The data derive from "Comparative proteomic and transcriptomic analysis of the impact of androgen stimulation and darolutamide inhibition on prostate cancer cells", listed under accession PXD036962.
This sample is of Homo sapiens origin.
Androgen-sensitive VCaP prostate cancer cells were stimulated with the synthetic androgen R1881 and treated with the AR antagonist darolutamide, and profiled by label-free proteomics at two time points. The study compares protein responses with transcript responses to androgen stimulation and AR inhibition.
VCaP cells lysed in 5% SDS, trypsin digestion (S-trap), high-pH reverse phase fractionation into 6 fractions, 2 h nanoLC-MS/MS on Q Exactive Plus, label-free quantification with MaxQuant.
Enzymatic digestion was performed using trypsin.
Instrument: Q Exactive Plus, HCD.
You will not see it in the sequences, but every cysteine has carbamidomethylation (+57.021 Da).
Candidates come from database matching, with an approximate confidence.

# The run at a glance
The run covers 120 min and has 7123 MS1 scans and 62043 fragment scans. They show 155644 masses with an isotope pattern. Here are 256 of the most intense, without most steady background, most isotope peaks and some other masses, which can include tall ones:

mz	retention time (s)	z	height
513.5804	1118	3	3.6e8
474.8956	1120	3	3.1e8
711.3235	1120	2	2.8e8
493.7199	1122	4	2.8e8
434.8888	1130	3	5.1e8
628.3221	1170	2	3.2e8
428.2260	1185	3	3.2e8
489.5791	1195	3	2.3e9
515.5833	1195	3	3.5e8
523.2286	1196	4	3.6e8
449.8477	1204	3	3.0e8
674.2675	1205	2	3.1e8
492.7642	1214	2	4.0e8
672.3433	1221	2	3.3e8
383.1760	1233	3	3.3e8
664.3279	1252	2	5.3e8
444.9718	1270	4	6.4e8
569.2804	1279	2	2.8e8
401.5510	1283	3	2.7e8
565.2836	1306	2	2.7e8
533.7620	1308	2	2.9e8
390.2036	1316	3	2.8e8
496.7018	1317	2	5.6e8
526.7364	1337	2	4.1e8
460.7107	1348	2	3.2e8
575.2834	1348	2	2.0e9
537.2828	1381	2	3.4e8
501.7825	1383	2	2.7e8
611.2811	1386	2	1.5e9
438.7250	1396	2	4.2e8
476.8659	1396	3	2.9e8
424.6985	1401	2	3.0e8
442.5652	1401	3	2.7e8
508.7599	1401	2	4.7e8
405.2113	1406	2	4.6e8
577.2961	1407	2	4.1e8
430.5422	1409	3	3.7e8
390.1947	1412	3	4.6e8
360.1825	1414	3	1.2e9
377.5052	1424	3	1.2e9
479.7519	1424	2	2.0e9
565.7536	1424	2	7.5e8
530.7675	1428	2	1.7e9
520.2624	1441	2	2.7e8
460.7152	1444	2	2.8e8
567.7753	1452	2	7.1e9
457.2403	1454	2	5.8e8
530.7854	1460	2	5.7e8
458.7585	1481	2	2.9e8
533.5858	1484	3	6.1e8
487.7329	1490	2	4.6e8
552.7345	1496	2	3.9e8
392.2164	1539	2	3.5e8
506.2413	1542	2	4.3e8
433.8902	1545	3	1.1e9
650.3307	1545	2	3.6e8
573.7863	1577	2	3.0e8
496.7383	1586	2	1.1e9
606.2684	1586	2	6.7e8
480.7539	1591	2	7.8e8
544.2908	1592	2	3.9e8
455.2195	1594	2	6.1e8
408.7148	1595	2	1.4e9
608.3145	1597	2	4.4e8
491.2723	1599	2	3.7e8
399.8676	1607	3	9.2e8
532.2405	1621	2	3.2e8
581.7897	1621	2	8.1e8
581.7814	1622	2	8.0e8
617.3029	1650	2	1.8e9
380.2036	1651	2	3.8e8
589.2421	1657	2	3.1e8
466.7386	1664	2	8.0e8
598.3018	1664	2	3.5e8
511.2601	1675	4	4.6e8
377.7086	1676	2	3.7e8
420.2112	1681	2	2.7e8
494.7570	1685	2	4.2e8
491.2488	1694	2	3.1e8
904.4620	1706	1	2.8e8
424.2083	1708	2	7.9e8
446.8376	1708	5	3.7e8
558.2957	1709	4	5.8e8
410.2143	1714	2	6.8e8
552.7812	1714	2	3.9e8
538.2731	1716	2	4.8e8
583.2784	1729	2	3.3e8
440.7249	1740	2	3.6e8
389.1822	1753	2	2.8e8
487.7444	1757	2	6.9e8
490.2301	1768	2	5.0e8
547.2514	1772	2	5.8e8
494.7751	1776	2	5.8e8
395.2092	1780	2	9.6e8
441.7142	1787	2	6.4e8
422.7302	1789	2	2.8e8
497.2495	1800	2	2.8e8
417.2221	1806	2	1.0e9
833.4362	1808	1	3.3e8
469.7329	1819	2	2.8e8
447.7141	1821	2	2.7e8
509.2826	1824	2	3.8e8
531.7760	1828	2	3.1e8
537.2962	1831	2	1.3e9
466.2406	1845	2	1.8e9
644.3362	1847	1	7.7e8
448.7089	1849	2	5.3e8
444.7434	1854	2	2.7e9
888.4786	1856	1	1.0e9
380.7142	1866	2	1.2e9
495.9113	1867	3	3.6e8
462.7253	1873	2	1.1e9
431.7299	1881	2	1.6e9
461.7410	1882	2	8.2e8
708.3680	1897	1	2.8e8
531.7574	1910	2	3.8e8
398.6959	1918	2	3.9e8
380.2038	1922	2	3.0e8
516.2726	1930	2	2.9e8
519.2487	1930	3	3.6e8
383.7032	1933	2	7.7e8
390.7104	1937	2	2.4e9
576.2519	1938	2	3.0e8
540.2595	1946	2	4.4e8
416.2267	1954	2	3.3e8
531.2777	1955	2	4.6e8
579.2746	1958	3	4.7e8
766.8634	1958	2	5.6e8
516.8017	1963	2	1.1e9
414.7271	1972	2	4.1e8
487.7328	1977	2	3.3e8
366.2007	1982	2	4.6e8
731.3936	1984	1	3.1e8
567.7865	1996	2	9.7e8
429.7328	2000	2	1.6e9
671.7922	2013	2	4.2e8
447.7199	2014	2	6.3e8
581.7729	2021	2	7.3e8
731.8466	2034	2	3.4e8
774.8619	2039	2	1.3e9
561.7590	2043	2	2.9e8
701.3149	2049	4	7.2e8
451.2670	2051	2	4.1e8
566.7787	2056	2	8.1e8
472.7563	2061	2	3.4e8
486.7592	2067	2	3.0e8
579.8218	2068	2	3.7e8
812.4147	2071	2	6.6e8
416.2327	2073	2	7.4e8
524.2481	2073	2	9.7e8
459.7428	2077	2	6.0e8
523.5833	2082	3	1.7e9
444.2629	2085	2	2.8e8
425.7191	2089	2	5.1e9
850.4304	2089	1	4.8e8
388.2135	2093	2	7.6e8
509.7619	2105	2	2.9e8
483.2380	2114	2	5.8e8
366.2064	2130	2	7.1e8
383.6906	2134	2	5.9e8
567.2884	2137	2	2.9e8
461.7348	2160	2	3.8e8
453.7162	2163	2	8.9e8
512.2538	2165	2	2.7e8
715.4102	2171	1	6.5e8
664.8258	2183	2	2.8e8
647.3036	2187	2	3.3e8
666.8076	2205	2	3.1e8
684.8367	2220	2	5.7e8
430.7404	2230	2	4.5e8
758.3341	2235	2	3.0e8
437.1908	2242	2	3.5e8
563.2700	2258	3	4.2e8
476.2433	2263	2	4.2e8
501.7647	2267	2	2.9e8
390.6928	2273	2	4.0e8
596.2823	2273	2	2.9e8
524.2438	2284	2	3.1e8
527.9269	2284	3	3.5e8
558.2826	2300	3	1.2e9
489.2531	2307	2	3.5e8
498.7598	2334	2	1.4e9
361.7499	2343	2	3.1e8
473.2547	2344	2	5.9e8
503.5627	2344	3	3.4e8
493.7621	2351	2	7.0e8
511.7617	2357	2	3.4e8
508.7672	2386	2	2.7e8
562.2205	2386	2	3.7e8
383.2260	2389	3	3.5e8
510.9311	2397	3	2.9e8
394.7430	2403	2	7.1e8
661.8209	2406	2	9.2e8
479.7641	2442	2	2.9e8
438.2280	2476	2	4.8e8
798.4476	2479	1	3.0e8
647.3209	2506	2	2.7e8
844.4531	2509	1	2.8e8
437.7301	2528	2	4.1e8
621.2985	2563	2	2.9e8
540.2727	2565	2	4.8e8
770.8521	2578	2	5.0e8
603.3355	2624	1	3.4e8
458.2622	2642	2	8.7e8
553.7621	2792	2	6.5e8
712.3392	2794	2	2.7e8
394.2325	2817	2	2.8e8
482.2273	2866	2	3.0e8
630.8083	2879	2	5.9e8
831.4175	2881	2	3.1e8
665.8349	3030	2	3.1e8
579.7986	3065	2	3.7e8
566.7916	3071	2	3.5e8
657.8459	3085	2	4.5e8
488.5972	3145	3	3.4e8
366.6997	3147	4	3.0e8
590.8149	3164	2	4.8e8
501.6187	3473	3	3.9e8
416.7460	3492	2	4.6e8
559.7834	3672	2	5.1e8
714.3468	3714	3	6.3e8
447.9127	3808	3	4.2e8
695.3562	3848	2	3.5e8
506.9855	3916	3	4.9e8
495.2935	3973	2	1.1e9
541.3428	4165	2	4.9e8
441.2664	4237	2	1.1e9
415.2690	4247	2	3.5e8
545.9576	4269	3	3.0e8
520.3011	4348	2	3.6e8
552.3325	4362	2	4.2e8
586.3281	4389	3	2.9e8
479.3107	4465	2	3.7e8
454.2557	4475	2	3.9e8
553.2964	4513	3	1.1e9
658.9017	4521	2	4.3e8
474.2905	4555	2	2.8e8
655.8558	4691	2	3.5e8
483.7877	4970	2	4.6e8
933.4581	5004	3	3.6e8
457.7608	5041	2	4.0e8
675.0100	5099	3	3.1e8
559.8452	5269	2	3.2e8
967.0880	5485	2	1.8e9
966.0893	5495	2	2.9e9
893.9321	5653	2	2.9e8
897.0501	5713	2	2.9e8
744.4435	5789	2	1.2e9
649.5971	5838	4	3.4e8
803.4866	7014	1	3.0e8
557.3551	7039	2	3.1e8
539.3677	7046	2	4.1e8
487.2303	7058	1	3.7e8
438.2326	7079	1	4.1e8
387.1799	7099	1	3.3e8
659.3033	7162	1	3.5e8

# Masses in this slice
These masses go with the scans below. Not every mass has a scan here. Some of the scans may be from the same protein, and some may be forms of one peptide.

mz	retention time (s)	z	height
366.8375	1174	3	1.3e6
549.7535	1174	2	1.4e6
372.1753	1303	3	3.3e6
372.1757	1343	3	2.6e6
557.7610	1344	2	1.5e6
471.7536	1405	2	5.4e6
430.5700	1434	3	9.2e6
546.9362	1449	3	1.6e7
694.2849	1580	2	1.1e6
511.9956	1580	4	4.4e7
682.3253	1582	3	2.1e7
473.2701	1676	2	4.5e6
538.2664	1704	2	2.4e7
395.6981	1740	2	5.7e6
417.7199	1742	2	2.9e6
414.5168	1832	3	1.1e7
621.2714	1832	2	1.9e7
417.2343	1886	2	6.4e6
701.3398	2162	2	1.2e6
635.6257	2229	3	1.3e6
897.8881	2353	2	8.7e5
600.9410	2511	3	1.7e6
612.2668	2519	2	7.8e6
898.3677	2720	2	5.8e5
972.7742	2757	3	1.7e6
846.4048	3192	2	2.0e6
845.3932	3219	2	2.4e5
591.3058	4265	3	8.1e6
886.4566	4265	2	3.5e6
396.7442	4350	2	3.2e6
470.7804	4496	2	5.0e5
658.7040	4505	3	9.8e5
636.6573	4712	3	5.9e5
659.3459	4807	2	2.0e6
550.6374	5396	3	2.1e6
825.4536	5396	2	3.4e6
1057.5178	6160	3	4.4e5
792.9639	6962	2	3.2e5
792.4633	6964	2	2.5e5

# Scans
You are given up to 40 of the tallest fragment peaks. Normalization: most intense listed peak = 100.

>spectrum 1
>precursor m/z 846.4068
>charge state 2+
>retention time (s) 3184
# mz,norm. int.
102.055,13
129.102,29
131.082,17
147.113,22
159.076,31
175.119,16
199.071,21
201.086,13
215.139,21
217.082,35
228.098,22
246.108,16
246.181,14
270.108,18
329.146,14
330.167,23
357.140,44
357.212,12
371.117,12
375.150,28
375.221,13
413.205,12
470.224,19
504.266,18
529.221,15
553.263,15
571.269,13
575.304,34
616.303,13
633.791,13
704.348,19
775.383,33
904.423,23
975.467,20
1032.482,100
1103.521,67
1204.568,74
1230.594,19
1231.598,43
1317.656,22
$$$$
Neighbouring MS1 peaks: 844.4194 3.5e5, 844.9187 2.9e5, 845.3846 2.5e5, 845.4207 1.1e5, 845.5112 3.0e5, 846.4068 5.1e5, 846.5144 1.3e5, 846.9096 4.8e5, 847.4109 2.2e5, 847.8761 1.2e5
First choice: SASELTAGAEAEAEEVK, probability 0.99
Interpreted peaks:
102.055 → imm(E)
129.102 → y1-H2O
131.082 → a2
147.113 → y1
159.076 → b2
199.071 → int(SE-H2O)
201.086 → int(AE)
215.139 → int(LT)
217.082 → int(SE)
228.098 → b3-H2O
246.108 → b3
246.181 → y2
329.146 → int(AGAE)
330.167 → int(SEL)
357.140 → b4-H2O
357.212 → y3-H2O
375.150 → b4
375.221 → y3
470.224 → b5-H2O
504.266 → y4
571.269 → b6-H2O
575.304 → y5
704.348 → y6
775.383 → y7
904.423 → y8
975.467 → y9
1032.482 → y10
1103.521 → y11
1204.568 → y12
1317.656 → y13

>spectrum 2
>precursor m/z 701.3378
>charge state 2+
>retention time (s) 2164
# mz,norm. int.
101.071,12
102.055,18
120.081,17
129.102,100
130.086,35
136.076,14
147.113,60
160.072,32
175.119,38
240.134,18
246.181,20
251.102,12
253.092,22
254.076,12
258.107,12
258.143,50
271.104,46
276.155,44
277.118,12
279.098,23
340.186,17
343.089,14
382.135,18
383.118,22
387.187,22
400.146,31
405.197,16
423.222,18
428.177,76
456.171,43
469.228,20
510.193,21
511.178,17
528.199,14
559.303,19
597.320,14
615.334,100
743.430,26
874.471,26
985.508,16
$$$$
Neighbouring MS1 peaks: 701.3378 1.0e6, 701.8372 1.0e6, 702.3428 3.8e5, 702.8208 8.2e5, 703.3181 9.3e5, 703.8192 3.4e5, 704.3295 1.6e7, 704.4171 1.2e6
First choice: (+27.99)-NQEQMKPLEEK, probability 0.75
Interpreted peaks:
101.071 → imm(Q)
102.055 → imm(E)
129.102 → y1-H2O
130.086 → y1-NH3
147.113 → y1
253.092 → b2-H2O
254.076 → b2-NH3
258.107 → int(QE)
258.143 → y2-H2O
271.104 → b2
276.155 → y2
340.186 → int(PLE)
382.135 → b3-H2O
383.118 → b3-NH3
387.187 → y3-H2O
400.146 → b3
405.197 → y3
469.228 → int(PLEE)
510.193 → b4-H2O
511.178 → b4-NH3
528.199 → b4
597.320 → y5-H2O
615.334 → y5
743.430 → y6
874.471 → y7
985.508 → y8-NH3

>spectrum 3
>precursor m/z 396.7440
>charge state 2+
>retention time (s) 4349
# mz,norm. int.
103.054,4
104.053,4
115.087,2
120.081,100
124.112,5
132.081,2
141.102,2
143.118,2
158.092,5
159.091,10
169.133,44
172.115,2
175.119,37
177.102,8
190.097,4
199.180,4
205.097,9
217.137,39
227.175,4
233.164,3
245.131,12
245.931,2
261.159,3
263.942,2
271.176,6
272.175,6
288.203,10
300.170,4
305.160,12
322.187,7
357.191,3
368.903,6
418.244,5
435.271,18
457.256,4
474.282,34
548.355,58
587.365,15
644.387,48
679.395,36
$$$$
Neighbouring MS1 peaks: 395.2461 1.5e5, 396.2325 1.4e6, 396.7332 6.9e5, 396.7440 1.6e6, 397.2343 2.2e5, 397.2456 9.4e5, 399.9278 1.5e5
First choice: no confident match

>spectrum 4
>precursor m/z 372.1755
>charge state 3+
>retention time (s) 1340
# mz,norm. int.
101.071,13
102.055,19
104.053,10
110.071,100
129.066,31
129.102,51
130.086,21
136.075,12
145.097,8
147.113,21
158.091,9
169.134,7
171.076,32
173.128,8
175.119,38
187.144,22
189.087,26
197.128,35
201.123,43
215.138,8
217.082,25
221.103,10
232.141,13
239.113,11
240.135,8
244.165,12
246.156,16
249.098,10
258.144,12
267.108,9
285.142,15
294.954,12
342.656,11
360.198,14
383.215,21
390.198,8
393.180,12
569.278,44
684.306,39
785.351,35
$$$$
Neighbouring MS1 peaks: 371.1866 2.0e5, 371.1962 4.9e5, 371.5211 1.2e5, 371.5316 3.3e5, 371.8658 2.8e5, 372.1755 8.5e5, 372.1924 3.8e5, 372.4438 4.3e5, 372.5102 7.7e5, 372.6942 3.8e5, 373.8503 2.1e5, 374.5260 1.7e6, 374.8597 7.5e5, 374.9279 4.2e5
First choice: TDLTN(+0.98)GEHAR, probability 0.99
Interpreted peaks:
102.055 → imm(E)
110.071 → imm(H)
158.091 → y1-NH3
175.119 → y1
187.144 → int(LT-CO)
189.087 → a2
197.128 → int(LT-H2O)
215.138 → int(LT)
217.082 → b2
239.113 → int(EH-CO)
246.156 → y2
249.098 → int(EH-H2O)
267.108 → int(EH)
285.142 → y5++
342.656 → y6++
383.215 → y3
393.180 → y7++
569.278 → y5
684.306 → y6
785.351 → y7

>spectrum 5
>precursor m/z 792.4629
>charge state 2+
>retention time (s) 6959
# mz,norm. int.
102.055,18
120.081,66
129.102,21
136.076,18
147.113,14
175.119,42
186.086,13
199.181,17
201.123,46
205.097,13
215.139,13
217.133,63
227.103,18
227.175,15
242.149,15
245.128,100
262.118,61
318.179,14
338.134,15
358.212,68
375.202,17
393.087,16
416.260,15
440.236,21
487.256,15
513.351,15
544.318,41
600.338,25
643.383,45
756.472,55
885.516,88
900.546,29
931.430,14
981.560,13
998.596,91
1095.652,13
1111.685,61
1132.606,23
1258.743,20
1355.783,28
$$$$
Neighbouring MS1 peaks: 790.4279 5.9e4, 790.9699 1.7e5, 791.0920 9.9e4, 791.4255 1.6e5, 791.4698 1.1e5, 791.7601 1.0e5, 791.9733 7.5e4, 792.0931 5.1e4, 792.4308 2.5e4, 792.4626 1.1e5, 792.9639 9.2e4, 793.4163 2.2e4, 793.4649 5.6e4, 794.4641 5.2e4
First choice: EVPFLLELVQQLR, probability 0.99
Interpreted peaks:
102.055 → a1
120.081 → imm(F)
175.119 → y1
199.181 → int(LL-CO)
201.123 → a2
217.133 → int(PF-CO)
227.175 → int(LL)
242.149 → int(QL)
245.128 → int(PF)
358.212 → int(PFL)
416.260 → y3
544.318 → y4
600.338 → int(PFLLE)
643.383 → y5
756.472 → y6
885.516 → y7
981.560 → y8-NH3
998.596 → y8
1111.685 → y9
1258.743 → y10
1355.783 → y11

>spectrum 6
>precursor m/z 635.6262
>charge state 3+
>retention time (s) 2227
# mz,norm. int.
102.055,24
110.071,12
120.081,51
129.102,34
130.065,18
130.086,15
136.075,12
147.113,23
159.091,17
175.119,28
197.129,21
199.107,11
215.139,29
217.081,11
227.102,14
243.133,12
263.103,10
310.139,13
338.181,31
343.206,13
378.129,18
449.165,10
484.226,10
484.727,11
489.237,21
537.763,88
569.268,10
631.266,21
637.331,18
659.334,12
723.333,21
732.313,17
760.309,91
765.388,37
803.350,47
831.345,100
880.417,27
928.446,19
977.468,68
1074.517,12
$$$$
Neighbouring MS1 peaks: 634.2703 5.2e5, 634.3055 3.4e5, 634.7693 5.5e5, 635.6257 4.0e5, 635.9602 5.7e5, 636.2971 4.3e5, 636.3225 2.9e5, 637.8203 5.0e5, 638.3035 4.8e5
First choice: RSEEEEAPPDGAVAEYR, probability 0.99
Interpreted peaks:
102.055 → imm(E)
136.075 → imm(Y)
175.119 → y1
217.081 → int(SE)
310.139 → int(PPD)
338.181 → y2
489.237 → y9++
537.763 → y10++
631.266 → b5
637.331 → y5
732.313 → a6
760.309 → b6
765.388 → y7
803.350 → a7
831.345 → b7
880.417 → y8
977.468 → y9
1074.517 → y10

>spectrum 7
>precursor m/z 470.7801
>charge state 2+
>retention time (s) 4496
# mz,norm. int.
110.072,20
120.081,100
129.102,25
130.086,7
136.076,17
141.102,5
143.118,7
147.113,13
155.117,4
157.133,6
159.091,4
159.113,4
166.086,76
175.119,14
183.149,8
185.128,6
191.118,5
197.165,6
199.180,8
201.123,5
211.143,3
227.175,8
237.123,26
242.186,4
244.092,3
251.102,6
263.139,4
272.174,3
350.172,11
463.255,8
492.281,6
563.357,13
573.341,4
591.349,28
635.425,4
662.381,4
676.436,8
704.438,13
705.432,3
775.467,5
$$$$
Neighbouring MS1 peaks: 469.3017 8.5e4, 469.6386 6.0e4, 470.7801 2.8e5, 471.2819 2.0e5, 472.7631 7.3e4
First choice: KLSYVIAF, probability 0.98
Interpreted peaks:
120.081 → imm(F)
136.076 → imm(Y)
157.133 → int(IA-CO)
166.086 → y1
185.128 → int(IA)
201.123 → int(LS)
237.123 → y2
242.186 → b2
251.102 → int(SY)
263.139 → int(YV)
350.172 → int(SYV)
463.255 → int(LSYV)
492.281 → b4
563.357 → a5
573.341 → b5-H2O
591.349 → b5
676.436 → a6
704.438 → b6
775.467 → b7

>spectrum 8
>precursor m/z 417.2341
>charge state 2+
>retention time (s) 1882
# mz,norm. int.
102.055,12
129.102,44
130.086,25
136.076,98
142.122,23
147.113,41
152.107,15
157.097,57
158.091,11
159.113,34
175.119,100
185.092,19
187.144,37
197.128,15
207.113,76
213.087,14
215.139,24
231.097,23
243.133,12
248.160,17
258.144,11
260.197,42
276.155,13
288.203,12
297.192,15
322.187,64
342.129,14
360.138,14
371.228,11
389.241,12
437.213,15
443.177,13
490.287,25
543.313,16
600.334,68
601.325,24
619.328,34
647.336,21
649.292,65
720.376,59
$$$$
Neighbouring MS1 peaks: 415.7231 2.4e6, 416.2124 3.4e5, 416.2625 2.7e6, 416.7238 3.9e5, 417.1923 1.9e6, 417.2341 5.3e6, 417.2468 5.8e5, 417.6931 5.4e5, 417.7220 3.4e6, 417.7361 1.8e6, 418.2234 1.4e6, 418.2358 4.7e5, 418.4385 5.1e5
First choice: LTETELK, probability 0.99
Interpreted peaks:
102.055 → imm(E)
129.102 → y1-H2O
130.086 → y1-NH3
147.113 → y1
187.144 → a2
197.128 → b2-H2O
215.139 → b2
260.197 → y2
342.129 → int(ETE-H2O)
360.138 → int(ETE)
371.228 → y3-H2O
389.241 → y3
490.287 → y4
619.328 → y5
720.376 → y6

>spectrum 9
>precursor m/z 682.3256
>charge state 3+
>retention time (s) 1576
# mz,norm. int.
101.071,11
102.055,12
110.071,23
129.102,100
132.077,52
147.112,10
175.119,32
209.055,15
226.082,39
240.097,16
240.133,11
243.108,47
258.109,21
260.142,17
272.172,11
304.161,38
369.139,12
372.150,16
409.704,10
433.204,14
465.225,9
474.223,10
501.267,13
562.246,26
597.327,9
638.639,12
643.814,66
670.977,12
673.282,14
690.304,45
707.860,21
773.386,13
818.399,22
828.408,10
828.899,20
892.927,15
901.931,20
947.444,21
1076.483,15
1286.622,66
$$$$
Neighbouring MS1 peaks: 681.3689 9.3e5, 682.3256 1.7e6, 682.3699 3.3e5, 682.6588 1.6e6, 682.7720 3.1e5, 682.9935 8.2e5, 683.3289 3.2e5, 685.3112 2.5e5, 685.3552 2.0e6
First choice: NQEQMKPLEEKQEEER, probability 0.99
Interpreted peaks:
101.071 → imm(Q)
102.055 → imm(E)
175.119 → y1
226.082 → b2-NH3
240.097 → int(QE-H2O)
243.108 → b2
258.109 → int(QE)
260.142 → int(MK)
304.161 → y2
372.150 → b3
409.704 → y6++
433.204 → y3
474.223 → y7++
562.246 → y4
597.327 → int(PLEEK)
643.814 → y10++
673.282 → y5-NH3
690.304 → y5
707.860 → y11++
773.386 → y12++
818.399 → y6
828.408 → y13-H2O++
828.899 → y13-NH3++
892.927 → y14-H2O++
901.931 → y14++
947.444 → y7
1076.483 → y8
1286.622 → y10

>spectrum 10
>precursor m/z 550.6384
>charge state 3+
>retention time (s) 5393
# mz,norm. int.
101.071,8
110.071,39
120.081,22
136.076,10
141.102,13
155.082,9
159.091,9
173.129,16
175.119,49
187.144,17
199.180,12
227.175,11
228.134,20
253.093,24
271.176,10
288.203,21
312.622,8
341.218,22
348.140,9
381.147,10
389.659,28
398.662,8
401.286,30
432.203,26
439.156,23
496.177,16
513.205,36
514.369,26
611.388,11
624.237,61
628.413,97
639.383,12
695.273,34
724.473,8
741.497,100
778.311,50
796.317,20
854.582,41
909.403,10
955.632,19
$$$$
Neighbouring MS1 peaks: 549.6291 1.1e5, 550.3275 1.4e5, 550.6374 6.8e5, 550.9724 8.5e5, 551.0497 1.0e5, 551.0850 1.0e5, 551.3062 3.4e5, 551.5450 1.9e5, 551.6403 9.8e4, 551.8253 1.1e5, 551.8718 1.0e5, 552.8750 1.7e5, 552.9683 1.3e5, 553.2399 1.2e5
First choice: HDADGQATLLNLLLR, probability 0.99
Interpreted peaks:
101.071 → imm(Q)
110.071 → imm(H)
175.119 → y1
199.180 → int(LL-CO)
227.175 → int(LL)
228.134 → int(LN)
253.093 → b2
271.176 → y2-NH3
288.203 → y2
312.622 → b6++
341.218 → int(LLN)
348.140 → b7++
389.659 → b8-H2O++
398.662 → b8++
401.286 → y3
439.156 → b4
496.177 → b5
514.369 → y4
611.388 → y5-NH3
624.237 → b6
628.413 → y5
695.273 → b7
724.473 → y6-NH3
741.497 → y6
778.311 → b8-H2O
796.317 → b8
854.582 → y7
909.403 → b9
955.632 → y8

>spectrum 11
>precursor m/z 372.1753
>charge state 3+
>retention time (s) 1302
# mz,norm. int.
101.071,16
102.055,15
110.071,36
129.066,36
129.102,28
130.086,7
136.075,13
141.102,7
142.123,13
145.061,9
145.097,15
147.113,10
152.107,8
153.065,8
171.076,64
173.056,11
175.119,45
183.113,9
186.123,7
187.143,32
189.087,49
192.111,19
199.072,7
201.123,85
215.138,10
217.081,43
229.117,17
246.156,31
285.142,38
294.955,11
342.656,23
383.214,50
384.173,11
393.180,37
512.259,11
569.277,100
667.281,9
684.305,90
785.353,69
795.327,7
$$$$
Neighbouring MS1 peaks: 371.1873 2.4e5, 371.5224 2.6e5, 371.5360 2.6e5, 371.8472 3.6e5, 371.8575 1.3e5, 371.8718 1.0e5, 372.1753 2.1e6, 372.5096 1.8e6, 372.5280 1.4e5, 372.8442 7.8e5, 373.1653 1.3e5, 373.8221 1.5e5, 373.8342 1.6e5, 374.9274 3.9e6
The same precursor as scan 4. The peaks in common include that scan's y2, y3, y5, y5++, y6, y6++, y7 and y7++.
First choice: TDLTN(+0.98)GEHAR, probability 0.99
Interpreted peaks:
102.055 → imm(E)
110.071 → imm(H)
145.061 → int(N(+0.98)G-CO)
173.056 → int(N(+0.98)G)
175.119 → y1
187.143 → int(LT-CO)
189.087 → a2
192.111 → y3++
199.072 → b2-H2O
201.123 → int(DL-CO)
215.138 → int(LT)
217.081 → b2
229.117 → int(DL)
246.156 → y2
285.142 → y5++
342.656 → y6++
383.214 → y3
384.173 → y7-H2O++
393.180 → y7++
512.259 → y4
569.277 → y5
667.281 → y6-NH3
684.305 → y6
785.353 → y7

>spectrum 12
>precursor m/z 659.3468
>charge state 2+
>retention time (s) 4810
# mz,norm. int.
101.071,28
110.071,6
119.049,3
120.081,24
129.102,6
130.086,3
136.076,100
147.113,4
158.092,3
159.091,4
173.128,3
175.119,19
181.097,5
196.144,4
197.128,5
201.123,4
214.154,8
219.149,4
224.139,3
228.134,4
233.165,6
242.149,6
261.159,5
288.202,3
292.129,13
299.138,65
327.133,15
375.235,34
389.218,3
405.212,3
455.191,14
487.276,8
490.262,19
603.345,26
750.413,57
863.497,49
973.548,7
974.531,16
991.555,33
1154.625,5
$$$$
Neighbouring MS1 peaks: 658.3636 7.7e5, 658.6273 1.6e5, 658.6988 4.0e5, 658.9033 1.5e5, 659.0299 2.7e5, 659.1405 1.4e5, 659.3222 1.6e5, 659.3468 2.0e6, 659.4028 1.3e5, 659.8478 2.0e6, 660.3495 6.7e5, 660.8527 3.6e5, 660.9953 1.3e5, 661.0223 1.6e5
First choice: YYQLFLDSLR, probability 0.99
Interpreted peaks:
101.071 → imm(Q)
120.081 → imm(F)
136.076 → imm(Y)
158.092 → y1-NH3
173.128 → int(SL-CO)
175.119 → y1
201.123 → int(SL)
214.154 → int(QL-CO)
233.165 → int(LF-CO)
242.149 → int(QL)
261.159 → int(LF)
288.202 → y2
292.129 → int(YQ)
299.138 → a2
327.133 → b2
375.235 → y3
389.218 → int(QLF)
405.212 → int(YQL)
455.191 → b3
487.276 → y8-H2O++
490.262 → y4
603.345 → y5
750.413 → y6
863.497 → y7
973.548 → y8-H2O
974.531 → y8-NH3
991.555 → y8
1154.625 → y9

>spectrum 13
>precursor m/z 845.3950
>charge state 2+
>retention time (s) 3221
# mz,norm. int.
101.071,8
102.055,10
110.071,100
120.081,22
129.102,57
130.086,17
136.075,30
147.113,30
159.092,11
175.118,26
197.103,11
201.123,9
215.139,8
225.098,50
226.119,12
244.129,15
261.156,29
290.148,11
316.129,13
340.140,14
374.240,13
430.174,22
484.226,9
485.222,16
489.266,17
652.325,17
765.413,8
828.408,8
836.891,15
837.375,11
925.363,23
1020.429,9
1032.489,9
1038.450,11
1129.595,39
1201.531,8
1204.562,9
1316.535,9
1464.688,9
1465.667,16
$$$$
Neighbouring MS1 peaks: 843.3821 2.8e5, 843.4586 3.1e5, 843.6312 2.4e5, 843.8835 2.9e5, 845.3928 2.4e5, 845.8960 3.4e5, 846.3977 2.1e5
First choice: HSYTASYDIYDLNK, probability 0.99
Interpreted peaks:
110.071 → imm(H)
129.102 → y1-H2O
130.086 → y1-NH3
136.075 → imm(Y)
147.113 → y1
197.103 → a2
225.098 → b2
244.129 → y2-NH3
261.156 → y2
374.240 → y3
489.266 → y4
652.325 → y5
765.413 → y6
925.363 → b8
1038.450 → b9
1316.535 → b11
1465.667 → y12

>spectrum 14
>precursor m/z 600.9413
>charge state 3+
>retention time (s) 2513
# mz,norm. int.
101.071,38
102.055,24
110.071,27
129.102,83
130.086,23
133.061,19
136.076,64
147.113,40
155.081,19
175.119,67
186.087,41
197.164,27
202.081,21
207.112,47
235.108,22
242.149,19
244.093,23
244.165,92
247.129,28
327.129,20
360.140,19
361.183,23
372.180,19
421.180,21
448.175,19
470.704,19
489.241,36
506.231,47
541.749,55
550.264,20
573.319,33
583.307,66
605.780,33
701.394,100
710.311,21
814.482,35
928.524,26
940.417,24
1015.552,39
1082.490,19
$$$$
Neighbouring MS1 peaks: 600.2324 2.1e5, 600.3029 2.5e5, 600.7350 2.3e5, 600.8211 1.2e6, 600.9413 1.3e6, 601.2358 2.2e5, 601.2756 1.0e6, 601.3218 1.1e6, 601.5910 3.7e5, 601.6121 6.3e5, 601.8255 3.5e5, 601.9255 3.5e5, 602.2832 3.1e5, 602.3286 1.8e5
First choice: KEDAEHMVAAQQDTLD, probability 0.90
Interpreted peaks:
101.071 → imm(Q)
102.055 → imm(E)
110.071 → imm(H)
242.149 → int(VAA)
247.129 → y2
421.180 → b7++
506.231 → b9++
541.749 → b10++
605.780 → b11++
710.311 → b6
940.417 → b8
1082.490 → b10

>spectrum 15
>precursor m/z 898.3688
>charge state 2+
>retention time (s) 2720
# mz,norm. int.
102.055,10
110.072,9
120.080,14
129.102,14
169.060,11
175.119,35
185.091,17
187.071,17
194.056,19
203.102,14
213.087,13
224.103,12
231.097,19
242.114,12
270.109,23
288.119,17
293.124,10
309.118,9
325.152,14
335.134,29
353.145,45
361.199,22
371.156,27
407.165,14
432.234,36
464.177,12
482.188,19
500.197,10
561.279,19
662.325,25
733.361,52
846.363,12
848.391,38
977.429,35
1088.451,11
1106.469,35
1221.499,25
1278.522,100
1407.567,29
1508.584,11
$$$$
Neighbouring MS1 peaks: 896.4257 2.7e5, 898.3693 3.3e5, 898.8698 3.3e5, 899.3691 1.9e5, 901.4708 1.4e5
First choice: EGTTEGDEEDATEAWR, probability 0.99
Interpreted peaks:
102.055 → a1
169.060 → b2-H2O
175.119 → y1
185.091 → int(TT-H2O)
187.071 → b2
203.102 → int(TT)
213.087 → int(TE-H2O)
231.097 → int(TE)
270.109 → b3-H2O
288.119 → b3
361.199 → y2
371.156 → b4-H2O
432.234 → y3
500.197 → b5-H2O
561.279 → y4
662.325 → y5
733.361 → y6
848.391 → y7
977.429 → y8
1088.451 → y9-H2O
1106.469 → y9
1221.499 → y10
1278.522 → y11
1407.567 → y12

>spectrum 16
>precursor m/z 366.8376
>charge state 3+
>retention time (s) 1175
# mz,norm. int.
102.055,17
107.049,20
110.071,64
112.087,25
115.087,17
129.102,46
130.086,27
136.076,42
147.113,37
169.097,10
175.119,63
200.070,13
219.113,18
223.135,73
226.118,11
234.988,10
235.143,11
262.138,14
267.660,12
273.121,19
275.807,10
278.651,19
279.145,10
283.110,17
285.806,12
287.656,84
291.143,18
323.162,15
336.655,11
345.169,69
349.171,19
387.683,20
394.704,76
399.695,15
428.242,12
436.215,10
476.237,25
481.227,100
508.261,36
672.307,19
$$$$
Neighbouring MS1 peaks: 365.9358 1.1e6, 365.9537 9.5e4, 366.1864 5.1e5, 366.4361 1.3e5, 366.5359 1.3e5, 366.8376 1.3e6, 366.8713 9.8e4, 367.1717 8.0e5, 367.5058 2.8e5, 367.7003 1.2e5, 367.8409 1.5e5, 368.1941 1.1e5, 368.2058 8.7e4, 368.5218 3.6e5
First choice: M(+15.99)YVDENRR, probability 0.99
Interpreted peaks:
102.055 → imm(E)
112.087 → imm(R-NH3)
136.076 → imm(Y)
175.119 → y1
223.135 → y3++
278.651 → y4-H2O++
279.145 → y4-NH3++
283.110 → a2
287.656 → y4++
336.655 → y5-NH3++
345.169 → y5++
394.704 → y6++
476.237 → y7++
672.307 → y5-NH3

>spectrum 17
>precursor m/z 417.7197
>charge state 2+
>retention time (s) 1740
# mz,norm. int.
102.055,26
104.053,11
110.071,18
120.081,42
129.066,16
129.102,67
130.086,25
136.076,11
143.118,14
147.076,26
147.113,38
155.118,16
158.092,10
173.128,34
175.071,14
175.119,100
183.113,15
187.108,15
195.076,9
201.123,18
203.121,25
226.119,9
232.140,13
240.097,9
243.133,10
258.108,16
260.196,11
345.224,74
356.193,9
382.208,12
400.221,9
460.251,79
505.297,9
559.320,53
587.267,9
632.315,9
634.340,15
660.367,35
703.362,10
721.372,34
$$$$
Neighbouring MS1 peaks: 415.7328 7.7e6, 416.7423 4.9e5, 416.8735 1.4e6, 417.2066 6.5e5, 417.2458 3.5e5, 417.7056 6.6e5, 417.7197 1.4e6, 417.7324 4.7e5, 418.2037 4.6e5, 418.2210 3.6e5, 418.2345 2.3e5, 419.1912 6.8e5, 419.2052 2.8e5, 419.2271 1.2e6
First choice: SSTVDGLR, probability 0.99
Interpreted peaks:
147.076 → a2
158.092 → y1-NH3
173.128 → int(TV-CO)
175.071 → b2
175.119 → y1
183.113 → int(TV-H2O)
201.123 → int(TV)
258.108 → b3-H2O
345.224 → y3
460.251 → y4
559.320 → y5
660.367 → y6

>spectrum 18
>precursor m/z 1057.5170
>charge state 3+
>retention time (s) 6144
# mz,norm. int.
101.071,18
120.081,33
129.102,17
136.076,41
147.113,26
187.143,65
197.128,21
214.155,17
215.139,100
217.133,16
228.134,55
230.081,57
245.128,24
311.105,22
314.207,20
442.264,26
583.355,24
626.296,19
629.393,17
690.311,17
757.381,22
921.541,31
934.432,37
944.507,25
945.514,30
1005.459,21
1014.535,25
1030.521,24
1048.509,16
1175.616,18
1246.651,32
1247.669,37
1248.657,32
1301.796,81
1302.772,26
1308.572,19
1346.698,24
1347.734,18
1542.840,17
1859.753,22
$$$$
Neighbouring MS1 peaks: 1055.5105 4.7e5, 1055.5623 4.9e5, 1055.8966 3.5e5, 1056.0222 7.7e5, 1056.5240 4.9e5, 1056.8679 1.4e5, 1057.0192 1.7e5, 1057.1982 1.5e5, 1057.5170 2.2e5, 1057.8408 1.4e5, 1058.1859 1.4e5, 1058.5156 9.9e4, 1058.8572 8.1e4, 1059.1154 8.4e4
First choice: TLVQLPTSNMLLYYFDHEAPFGPEEMK, probability 0.90
Interpreted peaks:
101.071 → imm(Q)
120.081 → imm(F)
129.102 → y1-H2O
136.076 → imm(Y)
147.113 → y1
187.143 → a2
197.128 → b2-H2O
215.139 → b2
314.207 → b3
442.264 → b4
690.311 → y6
934.432 → y8

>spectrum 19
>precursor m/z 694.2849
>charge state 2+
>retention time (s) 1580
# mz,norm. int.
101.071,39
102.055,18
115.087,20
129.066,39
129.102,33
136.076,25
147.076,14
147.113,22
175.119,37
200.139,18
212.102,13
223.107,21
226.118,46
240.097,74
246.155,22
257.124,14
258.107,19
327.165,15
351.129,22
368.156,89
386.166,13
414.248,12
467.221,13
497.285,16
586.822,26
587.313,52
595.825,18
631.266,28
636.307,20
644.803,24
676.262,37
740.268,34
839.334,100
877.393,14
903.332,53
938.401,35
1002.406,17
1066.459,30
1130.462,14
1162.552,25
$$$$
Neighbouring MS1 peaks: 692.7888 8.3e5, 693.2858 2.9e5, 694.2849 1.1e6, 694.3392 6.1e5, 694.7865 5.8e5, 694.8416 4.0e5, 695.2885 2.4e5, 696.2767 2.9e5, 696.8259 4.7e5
First choice: EQQVYCEEM(+15.99)R, probability 0.99
Interpreted peaks:
101.071 → imm(Q)
102.055 → a1
136.076 → imm(Y)
175.119 → y1
240.097 → b2-H2O
258.107 → b2
368.156 → b3-H2O
386.166 → b3
467.221 → b4-H2O
631.266 → b5-NH3
740.268 → y5
839.334 → y6-CH4SO
903.332 → y6
938.401 → y7-CH4SO
1002.406 → y7
1066.459 → y8-CH4SO
1130.462 → y8

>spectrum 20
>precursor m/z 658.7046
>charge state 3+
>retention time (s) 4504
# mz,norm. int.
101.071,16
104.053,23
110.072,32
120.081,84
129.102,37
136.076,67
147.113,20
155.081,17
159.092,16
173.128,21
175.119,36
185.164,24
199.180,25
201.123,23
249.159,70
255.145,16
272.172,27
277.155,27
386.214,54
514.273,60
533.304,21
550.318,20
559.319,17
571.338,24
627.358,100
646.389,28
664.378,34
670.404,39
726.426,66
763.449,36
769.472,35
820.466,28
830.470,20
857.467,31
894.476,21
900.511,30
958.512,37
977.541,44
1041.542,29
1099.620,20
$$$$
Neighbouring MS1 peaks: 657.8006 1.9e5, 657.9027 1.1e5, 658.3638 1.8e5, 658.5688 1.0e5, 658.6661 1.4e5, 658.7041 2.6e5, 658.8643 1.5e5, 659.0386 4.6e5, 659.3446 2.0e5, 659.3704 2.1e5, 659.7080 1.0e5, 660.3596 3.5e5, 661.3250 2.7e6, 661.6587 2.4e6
First choice: VGGVTHLVGPVTMVLQGGPR, probability 0.99
Interpreted peaks:
101.071 → imm(Q)
104.053 → imm(M)
110.072 → imm(H)
129.102 → a2
155.081 → int(GP)
173.128 → int(VT-CO)
175.119 → y1
201.123 → int(VT)
255.145 → y2-NH3
272.172 → y2
386.214 → y4
514.273 → y5
550.318 → b12-H2O++
559.319 → b12++
627.358 → y6
664.378 → b7
726.426 → y7
763.449 → b8
820.466 → b9
857.467 → y8
958.512 → y9
1099.620 → b12-H2O
Further peaks fit a co-eluting peptide: YIFTM(+15.99)LSSLAR (2+), giving b2 277.155, y5 533.304, y6 646.389, y8 894.476, y9 1041.542

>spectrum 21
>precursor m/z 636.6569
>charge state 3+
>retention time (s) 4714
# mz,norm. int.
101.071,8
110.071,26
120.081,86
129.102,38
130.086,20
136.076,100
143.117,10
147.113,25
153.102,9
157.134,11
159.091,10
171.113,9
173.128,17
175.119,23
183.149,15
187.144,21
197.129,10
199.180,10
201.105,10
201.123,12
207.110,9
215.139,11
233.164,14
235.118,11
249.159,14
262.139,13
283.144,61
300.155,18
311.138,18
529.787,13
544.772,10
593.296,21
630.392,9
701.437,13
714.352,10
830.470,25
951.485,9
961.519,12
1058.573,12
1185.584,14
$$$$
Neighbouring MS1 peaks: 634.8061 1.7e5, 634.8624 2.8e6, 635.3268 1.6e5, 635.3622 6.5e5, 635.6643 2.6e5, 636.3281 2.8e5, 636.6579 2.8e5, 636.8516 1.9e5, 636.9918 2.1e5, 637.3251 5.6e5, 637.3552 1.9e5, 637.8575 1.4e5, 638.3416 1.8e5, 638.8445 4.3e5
First choice: YFIADLPHLQDSFVDK, probability 0.90
Interpreted peaks:
101.071 → imm(Q)
110.071 → imm(H)
120.081 → imm(F)
129.102 → y1-H2O
130.086 → y1-NH3
136.076 → imm(Y)
147.113 → y1
235.118 → int(PH)
262.139 → y2
283.144 → a2
300.155 → int(IAD)
311.138 → b2
544.772 → y9++
593.296 → y10++
951.485 → y8
1185.584 → y10

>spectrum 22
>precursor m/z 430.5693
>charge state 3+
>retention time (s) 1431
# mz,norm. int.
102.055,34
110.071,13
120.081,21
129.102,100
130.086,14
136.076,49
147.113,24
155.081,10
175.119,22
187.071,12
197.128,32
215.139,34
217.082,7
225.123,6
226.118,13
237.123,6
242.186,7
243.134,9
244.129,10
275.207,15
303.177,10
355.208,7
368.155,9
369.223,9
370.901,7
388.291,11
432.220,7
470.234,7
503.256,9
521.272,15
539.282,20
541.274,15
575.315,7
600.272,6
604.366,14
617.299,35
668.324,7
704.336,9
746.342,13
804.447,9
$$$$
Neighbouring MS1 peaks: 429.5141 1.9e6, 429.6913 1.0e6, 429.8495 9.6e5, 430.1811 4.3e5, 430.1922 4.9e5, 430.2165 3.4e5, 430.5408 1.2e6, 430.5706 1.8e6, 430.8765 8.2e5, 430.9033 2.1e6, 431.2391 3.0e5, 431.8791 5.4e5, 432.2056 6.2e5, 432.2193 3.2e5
First choice: ELDKAESEIKK, probability 0.99
Interpreted peaks:
102.055 → a1
129.102 → y1-H2O
130.086 → y1-NH3
147.113 → y1
215.139 → a2
225.123 → b2-H2O
243.134 → b2
275.207 → y2
388.291 → y3
539.282 → b5-H2O
604.366 → y5
668.324 → b6-H2O
804.447 → y7
Further peaks fit a co-eluting peptide: QAGEVTYADAHK (3+), giving y3 355.208, y4 470.234, y5 541.274, y6 704.336

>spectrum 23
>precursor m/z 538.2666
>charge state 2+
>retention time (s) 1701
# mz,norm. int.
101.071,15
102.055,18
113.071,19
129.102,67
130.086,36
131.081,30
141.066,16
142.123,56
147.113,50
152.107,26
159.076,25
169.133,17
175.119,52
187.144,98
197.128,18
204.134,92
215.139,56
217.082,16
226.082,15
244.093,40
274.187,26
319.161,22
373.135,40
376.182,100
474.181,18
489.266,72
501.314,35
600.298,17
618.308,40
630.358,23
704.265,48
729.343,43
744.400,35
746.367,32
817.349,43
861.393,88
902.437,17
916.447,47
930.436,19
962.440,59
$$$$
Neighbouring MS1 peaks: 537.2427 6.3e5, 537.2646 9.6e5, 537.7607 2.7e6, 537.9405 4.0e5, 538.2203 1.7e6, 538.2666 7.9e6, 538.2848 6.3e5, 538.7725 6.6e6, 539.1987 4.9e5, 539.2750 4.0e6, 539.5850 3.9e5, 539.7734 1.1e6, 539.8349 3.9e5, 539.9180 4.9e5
First choice: LTDQEIGDGK, probability 0.99
Interpreted peaks:
101.071 → imm(Q)
102.055 → imm(E)
129.102 → y1-H2O
130.086 → y1-NH3
147.113 → y1
187.144 → a2
197.128 → b2-H2O
204.134 → y2
215.139 → b2
217.082 → int(TD)
244.093 → int(DQ)
319.161 → y3
373.135 → int(DQE)
376.182 → y4
474.181 → int(TDQE)
489.266 → y5
600.298 → y6-H2O
618.308 → y6
729.343 → y7-NH3
746.367 → y7
861.393 → y8
962.440 → y9

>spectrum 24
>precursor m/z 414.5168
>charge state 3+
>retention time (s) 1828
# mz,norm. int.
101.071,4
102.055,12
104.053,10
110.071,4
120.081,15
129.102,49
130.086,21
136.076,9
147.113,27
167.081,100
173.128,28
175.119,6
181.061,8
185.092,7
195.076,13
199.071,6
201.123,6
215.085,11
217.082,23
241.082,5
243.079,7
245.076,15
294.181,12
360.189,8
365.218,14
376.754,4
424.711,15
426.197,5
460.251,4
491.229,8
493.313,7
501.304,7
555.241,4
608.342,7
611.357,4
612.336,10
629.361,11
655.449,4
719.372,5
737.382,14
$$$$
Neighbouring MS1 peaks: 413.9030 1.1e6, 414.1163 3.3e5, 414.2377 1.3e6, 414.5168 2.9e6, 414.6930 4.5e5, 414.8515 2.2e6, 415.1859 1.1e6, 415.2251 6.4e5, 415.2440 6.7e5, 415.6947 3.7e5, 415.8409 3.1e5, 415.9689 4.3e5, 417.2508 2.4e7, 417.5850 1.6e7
First choice: EMDEEDKAFK, probability 0.99
Interpreted peaks:
102.055 → a1
104.053 → imm(M)
120.081 → imm(F)
129.102 → y1-H2O
130.086 → y1-NH3
147.113 → y1
243.079 → b2-H2O
294.181 → y2
360.189 → y6-H2O++
365.218 → y3
424.711 → y7-H2O++
491.229 → y8++
493.313 → y4
608.342 → y5
719.372 → y6-H2O
737.382 → y6

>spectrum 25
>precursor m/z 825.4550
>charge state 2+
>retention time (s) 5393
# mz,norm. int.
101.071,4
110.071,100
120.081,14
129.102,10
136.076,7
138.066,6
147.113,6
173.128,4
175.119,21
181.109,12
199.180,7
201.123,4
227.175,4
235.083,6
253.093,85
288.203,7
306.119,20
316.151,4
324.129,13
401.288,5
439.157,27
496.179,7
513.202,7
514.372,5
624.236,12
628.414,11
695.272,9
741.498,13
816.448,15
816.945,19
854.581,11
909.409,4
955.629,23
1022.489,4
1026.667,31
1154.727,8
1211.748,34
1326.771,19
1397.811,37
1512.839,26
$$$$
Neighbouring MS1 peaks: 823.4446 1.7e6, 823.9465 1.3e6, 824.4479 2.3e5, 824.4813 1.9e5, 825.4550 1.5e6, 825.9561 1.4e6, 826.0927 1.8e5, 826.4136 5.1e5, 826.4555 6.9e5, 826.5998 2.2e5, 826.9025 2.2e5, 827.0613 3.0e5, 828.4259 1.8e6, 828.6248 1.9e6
Same neutral mass as scan 10, at another charge and at about the same time. Recurring here: scan 10's y1, y2, y3, y4, y5, y6, y7 and y8.
First choice: HDADGQATLLNLLLR, probability 0.99
Interpreted peaks:
101.071 → imm(Q)
110.071 → imm(H)
175.119 → y1
199.180 → int(LL-CO)
227.175 → int(LL)
235.083 → b2-H2O
253.093 → b2
288.203 → y2
306.119 → b3-H2O
324.129 → b3
401.288 → y3
439.157 → b4
496.179 → b5
514.372 → y4
624.236 → b6
628.414 → y5
695.272 → b7
741.498 → y6
816.448 → parent-H2O++
816.945 → parent-NH3++
854.581 → y7
909.409 → b9
955.629 → y8
1022.489 → b10
1026.667 → y9
1154.727 → y10
1211.748 → y11
1326.771 → y12
1397.811 → y13
1512.839 → y14

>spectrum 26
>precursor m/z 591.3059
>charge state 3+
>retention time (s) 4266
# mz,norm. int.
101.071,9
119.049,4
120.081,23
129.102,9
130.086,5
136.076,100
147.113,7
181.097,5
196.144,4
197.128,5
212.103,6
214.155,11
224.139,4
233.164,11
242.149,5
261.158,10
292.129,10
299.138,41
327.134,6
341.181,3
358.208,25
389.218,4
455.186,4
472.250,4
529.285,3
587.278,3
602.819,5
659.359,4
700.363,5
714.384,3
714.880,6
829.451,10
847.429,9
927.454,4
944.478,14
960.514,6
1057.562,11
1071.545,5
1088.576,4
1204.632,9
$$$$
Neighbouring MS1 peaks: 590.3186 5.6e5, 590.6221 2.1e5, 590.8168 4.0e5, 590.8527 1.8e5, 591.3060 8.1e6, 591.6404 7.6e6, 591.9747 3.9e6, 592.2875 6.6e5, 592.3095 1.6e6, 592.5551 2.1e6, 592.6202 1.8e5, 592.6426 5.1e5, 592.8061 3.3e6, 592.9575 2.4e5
Against scan 12, this peptide measures about 454.22 Da heavier. Recurring here: that scan's b2. Shifted by that mass: that scan's y3 to 829.451 (y7 here), y4 to 944.478 (y8 here), y5 to 1057.562 (y9 here), y6 to 1204.632 (y10 here).
First choice: YYQLFLDSLRDPNK, probability 0.99
Interpreted peaks:
101.071 → imm(Q)
120.081 → imm(F)
129.102 → y1-H2O
130.086 → y1-NH3
136.076 → imm(Y)
147.113 → y1
212.103 → int(PN)
214.155 → int(QL-CO)
242.149 → int(QL)
261.158 → y2
292.129 → int(YQ)
299.138 → a2
327.134 → b2
341.181 → y3-NH3
358.208 → y3
389.218 → int(QLF)
472.250 → int(DSLR)
529.285 → y9++
602.819 → y10++
659.359 → y11++
714.384 → y12-H2O++
714.880 → y12-NH3++
829.451 → y7
927.454 → y8-NH3
944.478 → y8
1057.562 → y9
1204.632 → y10

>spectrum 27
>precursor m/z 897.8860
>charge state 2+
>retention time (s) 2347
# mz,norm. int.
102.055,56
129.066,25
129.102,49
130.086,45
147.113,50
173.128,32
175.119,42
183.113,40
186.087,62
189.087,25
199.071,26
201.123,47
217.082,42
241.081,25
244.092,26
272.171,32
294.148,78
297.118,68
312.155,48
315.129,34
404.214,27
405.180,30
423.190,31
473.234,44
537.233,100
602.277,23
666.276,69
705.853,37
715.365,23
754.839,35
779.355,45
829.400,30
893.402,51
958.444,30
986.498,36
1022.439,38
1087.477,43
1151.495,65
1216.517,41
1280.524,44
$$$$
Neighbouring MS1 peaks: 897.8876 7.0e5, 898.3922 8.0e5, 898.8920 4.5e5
First choice: LSEGQEEENLENEM(+15.99)K, probability 0.99
Interpreted peaks:
102.055 → imm(E)
129.102 → y1-H2O
130.086 → y1-NH3
147.113 → y1
173.128 → a2
183.113 → b2-H2O
186.087 → int(GQ)
189.087 → int(SE-CO)
199.071 → int(SE-H2O)
201.123 → b2
217.082 → int(SE)
244.092 → int(EN)
294.148 → y2
297.118 → int(EGQ-H2O)
312.155 → b3-H2O
315.129 → int(EGQ)
405.180 → y3-H2O
423.190 → y3
473.234 → y4-CH4SO
537.233 → y4
602.277 → y5-CH4SO
666.276 → y5
715.365 → y6-CH4SO
779.355 → y6
829.400 → y7-CH4SO
893.402 → y7
958.444 → y8-CH4SO
1022.439 → y8
1151.495 → y9
1280.524 → y10

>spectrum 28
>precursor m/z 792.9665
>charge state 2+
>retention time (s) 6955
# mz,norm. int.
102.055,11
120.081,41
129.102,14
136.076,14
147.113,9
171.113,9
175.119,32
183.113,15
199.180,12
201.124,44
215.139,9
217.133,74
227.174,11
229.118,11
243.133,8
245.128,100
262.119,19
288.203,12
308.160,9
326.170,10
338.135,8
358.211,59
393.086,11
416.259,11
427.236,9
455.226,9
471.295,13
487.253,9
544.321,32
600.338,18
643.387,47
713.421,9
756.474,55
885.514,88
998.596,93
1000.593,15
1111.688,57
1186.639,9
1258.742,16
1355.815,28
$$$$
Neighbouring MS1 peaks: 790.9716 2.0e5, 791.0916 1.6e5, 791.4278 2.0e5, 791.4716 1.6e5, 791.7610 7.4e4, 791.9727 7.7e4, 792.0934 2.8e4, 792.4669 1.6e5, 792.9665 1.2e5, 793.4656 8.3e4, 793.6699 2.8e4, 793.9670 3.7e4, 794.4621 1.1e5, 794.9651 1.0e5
First choice: EVPFLLELVQQLR picked at isotope +1, probability 0.99
Interpreted peaks:
102.055 → a1
120.081 → imm(F)
175.119 → y1
199.180 → int(LL-CO)
201.124 → a2
215.139 → int(LE-CO)
217.133 → int(PF-CO)
227.174 → int(LL)
229.118 → b2
243.133 → int(LE)
245.128 → int(PF)
288.203 → y2
308.160 → b3-H2O
326.170 → b3
358.211 → int(PFL)
416.259 → y3
455.226 → b4-H2O
471.295 → int(PFLL)
544.321 → y4
600.338 → int(PFLLE)
643.387 → y5
713.421 → int(PFLLEL)
756.474 → y6
885.514 → y7
998.596 → y8
1111.688 → y9
1258.742 → y10
1355.815 → y11

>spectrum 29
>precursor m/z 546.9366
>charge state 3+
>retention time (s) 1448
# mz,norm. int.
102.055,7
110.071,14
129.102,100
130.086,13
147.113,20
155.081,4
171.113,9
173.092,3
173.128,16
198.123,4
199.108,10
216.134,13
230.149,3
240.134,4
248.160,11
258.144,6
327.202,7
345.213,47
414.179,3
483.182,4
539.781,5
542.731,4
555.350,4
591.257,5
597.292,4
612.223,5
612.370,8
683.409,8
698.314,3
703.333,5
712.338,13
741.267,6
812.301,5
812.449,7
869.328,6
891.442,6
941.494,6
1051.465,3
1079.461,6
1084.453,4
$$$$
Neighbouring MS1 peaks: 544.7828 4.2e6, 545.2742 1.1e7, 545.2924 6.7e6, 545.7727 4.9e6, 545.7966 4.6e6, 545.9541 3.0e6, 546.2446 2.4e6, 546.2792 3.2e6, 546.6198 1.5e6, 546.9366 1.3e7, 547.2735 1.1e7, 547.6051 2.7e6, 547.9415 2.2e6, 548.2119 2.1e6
First choice: SKTEDHEEAGPLPTK, probability 0.99
Interpreted peaks:
102.055 → imm(E)
110.071 → imm(H)
129.102 → y1-H2O
130.086 → y1-NH3
147.113 → y1
155.081 → int(GP)
198.123 → b2-H2O
199.108 → b2-NH3
216.134 → b2
230.149 → y2-H2O
248.160 → y2
327.202 → y3-H2O
345.213 → y3
414.179 → b7++
483.182 → int(TEDH)
539.781 → y10++
542.731 → b10++
555.350 → y5
591.257 → b11++
597.292 → y11++
612.370 → y6
683.409 → y7
698.314 → b6
703.333 → y13-H2O++
712.338 → y13++
812.449 → y8
941.494 → y9
1084.453 → b10

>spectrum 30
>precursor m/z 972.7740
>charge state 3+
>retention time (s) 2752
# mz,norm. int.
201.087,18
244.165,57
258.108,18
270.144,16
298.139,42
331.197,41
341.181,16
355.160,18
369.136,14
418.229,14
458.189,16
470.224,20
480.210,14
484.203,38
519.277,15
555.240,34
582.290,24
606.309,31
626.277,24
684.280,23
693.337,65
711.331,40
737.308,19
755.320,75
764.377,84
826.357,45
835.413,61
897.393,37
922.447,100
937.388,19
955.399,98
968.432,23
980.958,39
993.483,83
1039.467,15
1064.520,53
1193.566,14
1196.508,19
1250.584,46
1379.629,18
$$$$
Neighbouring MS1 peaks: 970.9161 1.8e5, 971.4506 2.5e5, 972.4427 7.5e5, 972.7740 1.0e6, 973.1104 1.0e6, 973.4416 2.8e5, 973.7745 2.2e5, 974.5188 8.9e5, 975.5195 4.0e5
First choice: no confident match

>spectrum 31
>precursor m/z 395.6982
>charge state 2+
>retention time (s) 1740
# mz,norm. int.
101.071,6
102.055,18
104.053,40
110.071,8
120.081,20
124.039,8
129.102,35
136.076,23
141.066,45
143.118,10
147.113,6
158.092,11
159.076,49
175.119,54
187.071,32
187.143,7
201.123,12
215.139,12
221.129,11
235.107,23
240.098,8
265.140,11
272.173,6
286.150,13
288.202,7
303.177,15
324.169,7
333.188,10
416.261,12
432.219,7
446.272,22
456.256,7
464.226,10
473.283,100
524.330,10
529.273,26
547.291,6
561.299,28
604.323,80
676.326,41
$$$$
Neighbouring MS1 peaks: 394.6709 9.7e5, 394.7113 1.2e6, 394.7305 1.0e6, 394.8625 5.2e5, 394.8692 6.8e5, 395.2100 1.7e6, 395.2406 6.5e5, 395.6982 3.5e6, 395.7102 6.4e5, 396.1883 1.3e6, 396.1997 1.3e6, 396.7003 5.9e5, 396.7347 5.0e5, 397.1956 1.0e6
First choice: GEMGLQR, probability 0.99
Interpreted peaks:
101.071 → imm(Q)
102.055 → imm(E)
104.053 → imm(M)
158.092 → y1-NH3
159.076 → a2
175.119 → y1
187.071 → b2
286.150 → y2-NH3
303.177 → y2
416.261 → y3
456.256 → y4-NH3
473.283 → y4
604.323 → y5

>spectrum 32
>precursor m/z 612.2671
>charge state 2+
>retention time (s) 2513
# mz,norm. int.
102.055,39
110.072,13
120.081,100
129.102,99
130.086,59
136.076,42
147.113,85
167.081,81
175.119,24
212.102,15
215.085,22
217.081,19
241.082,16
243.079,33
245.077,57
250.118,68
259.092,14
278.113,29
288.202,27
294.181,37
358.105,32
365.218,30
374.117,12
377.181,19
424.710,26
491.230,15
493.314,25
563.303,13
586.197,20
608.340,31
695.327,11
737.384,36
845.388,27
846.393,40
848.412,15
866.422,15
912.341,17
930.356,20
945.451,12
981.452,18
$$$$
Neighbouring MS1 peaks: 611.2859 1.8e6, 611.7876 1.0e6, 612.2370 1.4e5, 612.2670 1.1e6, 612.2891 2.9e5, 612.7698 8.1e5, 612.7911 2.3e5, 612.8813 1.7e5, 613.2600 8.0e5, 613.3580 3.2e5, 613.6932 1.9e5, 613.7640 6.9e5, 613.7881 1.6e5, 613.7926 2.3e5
First choice: not identified

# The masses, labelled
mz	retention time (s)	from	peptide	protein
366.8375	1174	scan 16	M(+15.99)YVDENRR	ARFGEF2
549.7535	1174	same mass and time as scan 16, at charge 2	M(+15.99)YVDENRR	ARFGEF2
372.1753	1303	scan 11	TDLTN(+0.98)GEHAR	ARFGEF2
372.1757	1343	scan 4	TDLTN(+0.98)GEHAR	ARFGEF2
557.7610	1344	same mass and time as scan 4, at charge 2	TDLTN(+0.98)GEHAR	ARFGEF2
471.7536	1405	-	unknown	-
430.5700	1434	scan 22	ELDKAESEIKK	RABGAP1
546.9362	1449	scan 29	SKTEDHEEAGPLPTK	TMEM59
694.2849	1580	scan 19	EQQVYCEEM(+15.99)R	MFN2
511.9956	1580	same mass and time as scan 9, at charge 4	NQEQMKPLEEKQEEER	PSMC1
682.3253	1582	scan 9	NQEQMKPLEEKQEEER	PSMC1
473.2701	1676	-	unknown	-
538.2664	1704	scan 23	LTDQEIGDGK	ARFGEF2
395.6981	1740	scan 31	GEMGLQR	NGLY1
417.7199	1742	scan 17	SSTVDGLR	C2orf49
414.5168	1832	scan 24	EMDEEDKAFK	TMA7
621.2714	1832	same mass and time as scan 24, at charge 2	EMDEEDKAFK	TMA7
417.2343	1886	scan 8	LTETELK	MIA2 (or a close relative)
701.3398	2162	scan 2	(+27.99)-NQEQMKPLEEK (uncertain)	PSMC1, if the peptide is right
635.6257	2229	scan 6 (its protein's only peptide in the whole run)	RSEEEEAPPDGAVAEYR	CWC27 (rests on one peptide)
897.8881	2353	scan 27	LSEGQEEENLENEM(+15.99)K	RABEP1
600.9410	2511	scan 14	KEDAEHMVAAQQDTLD	ARFGEF2
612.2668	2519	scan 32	unknown	-
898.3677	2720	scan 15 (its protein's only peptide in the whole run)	EGTTEGDEEDATEAWR	MON1A (rests on one peptide)
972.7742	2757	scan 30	unknown	-
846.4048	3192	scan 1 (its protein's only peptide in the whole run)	SASELTAGAEAEAEEVK	TSPYL1 (rests on one peptide)
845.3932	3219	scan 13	HSYTASYDIYDLNK	DPP4
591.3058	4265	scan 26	YYQLFLDSLRDPNK	KIFBP
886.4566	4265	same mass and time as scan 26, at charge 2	YYQLFLDSLRDPNK	KIFBP
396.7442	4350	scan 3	unknown	-
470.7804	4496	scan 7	KLSYVIAF	NGLY1
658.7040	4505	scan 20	VGGVTHLVGPVTMVLQGGPR	HECTD4
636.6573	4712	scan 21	YFIADLPHLQDSFVDK	INTS4
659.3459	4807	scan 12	YYQLFLDSLR	KIFBP
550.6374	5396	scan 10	HDADGQATLLNLLLR	PSMD3
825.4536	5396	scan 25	HDADGQATLLNLLLR	PSMD3
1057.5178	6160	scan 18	TLVQLPTSNMLLYYFDHEAPFGPEEMK	TBCEL
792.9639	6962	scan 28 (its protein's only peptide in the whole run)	EVPFLLELVQQLR picked at isotope +1	ENDOV (rests on one peptide)
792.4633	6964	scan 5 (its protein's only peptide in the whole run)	EVPFLLELVQQLR	ENDOV (rests on one peptide)

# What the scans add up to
- Scans 4, 11, 14, 16 and 23: 4 peptides of Brefeldin A-inhibited guanine nucleotide-exchange protein 2 (ARFGEF2, Q9Y6D5). These scans cover residues 248-257, 596-605, 1575-1590 and 1669-1676 of its 1785 residues.
- Scans 7 and 31: 2 peptides of Peptide-N(4)-(N-acetyl-beta-glucosaminyl)asparagine amidase (NGLY1, Q96IV0). These scans cover residues 372-379 and 470-476 of its 654 residues.
- Scans 12 and 26: 2 peptides of KIF-binding protein (KIFBP, Q96EK5). These scans cover residues 516-529 of its 621 residues.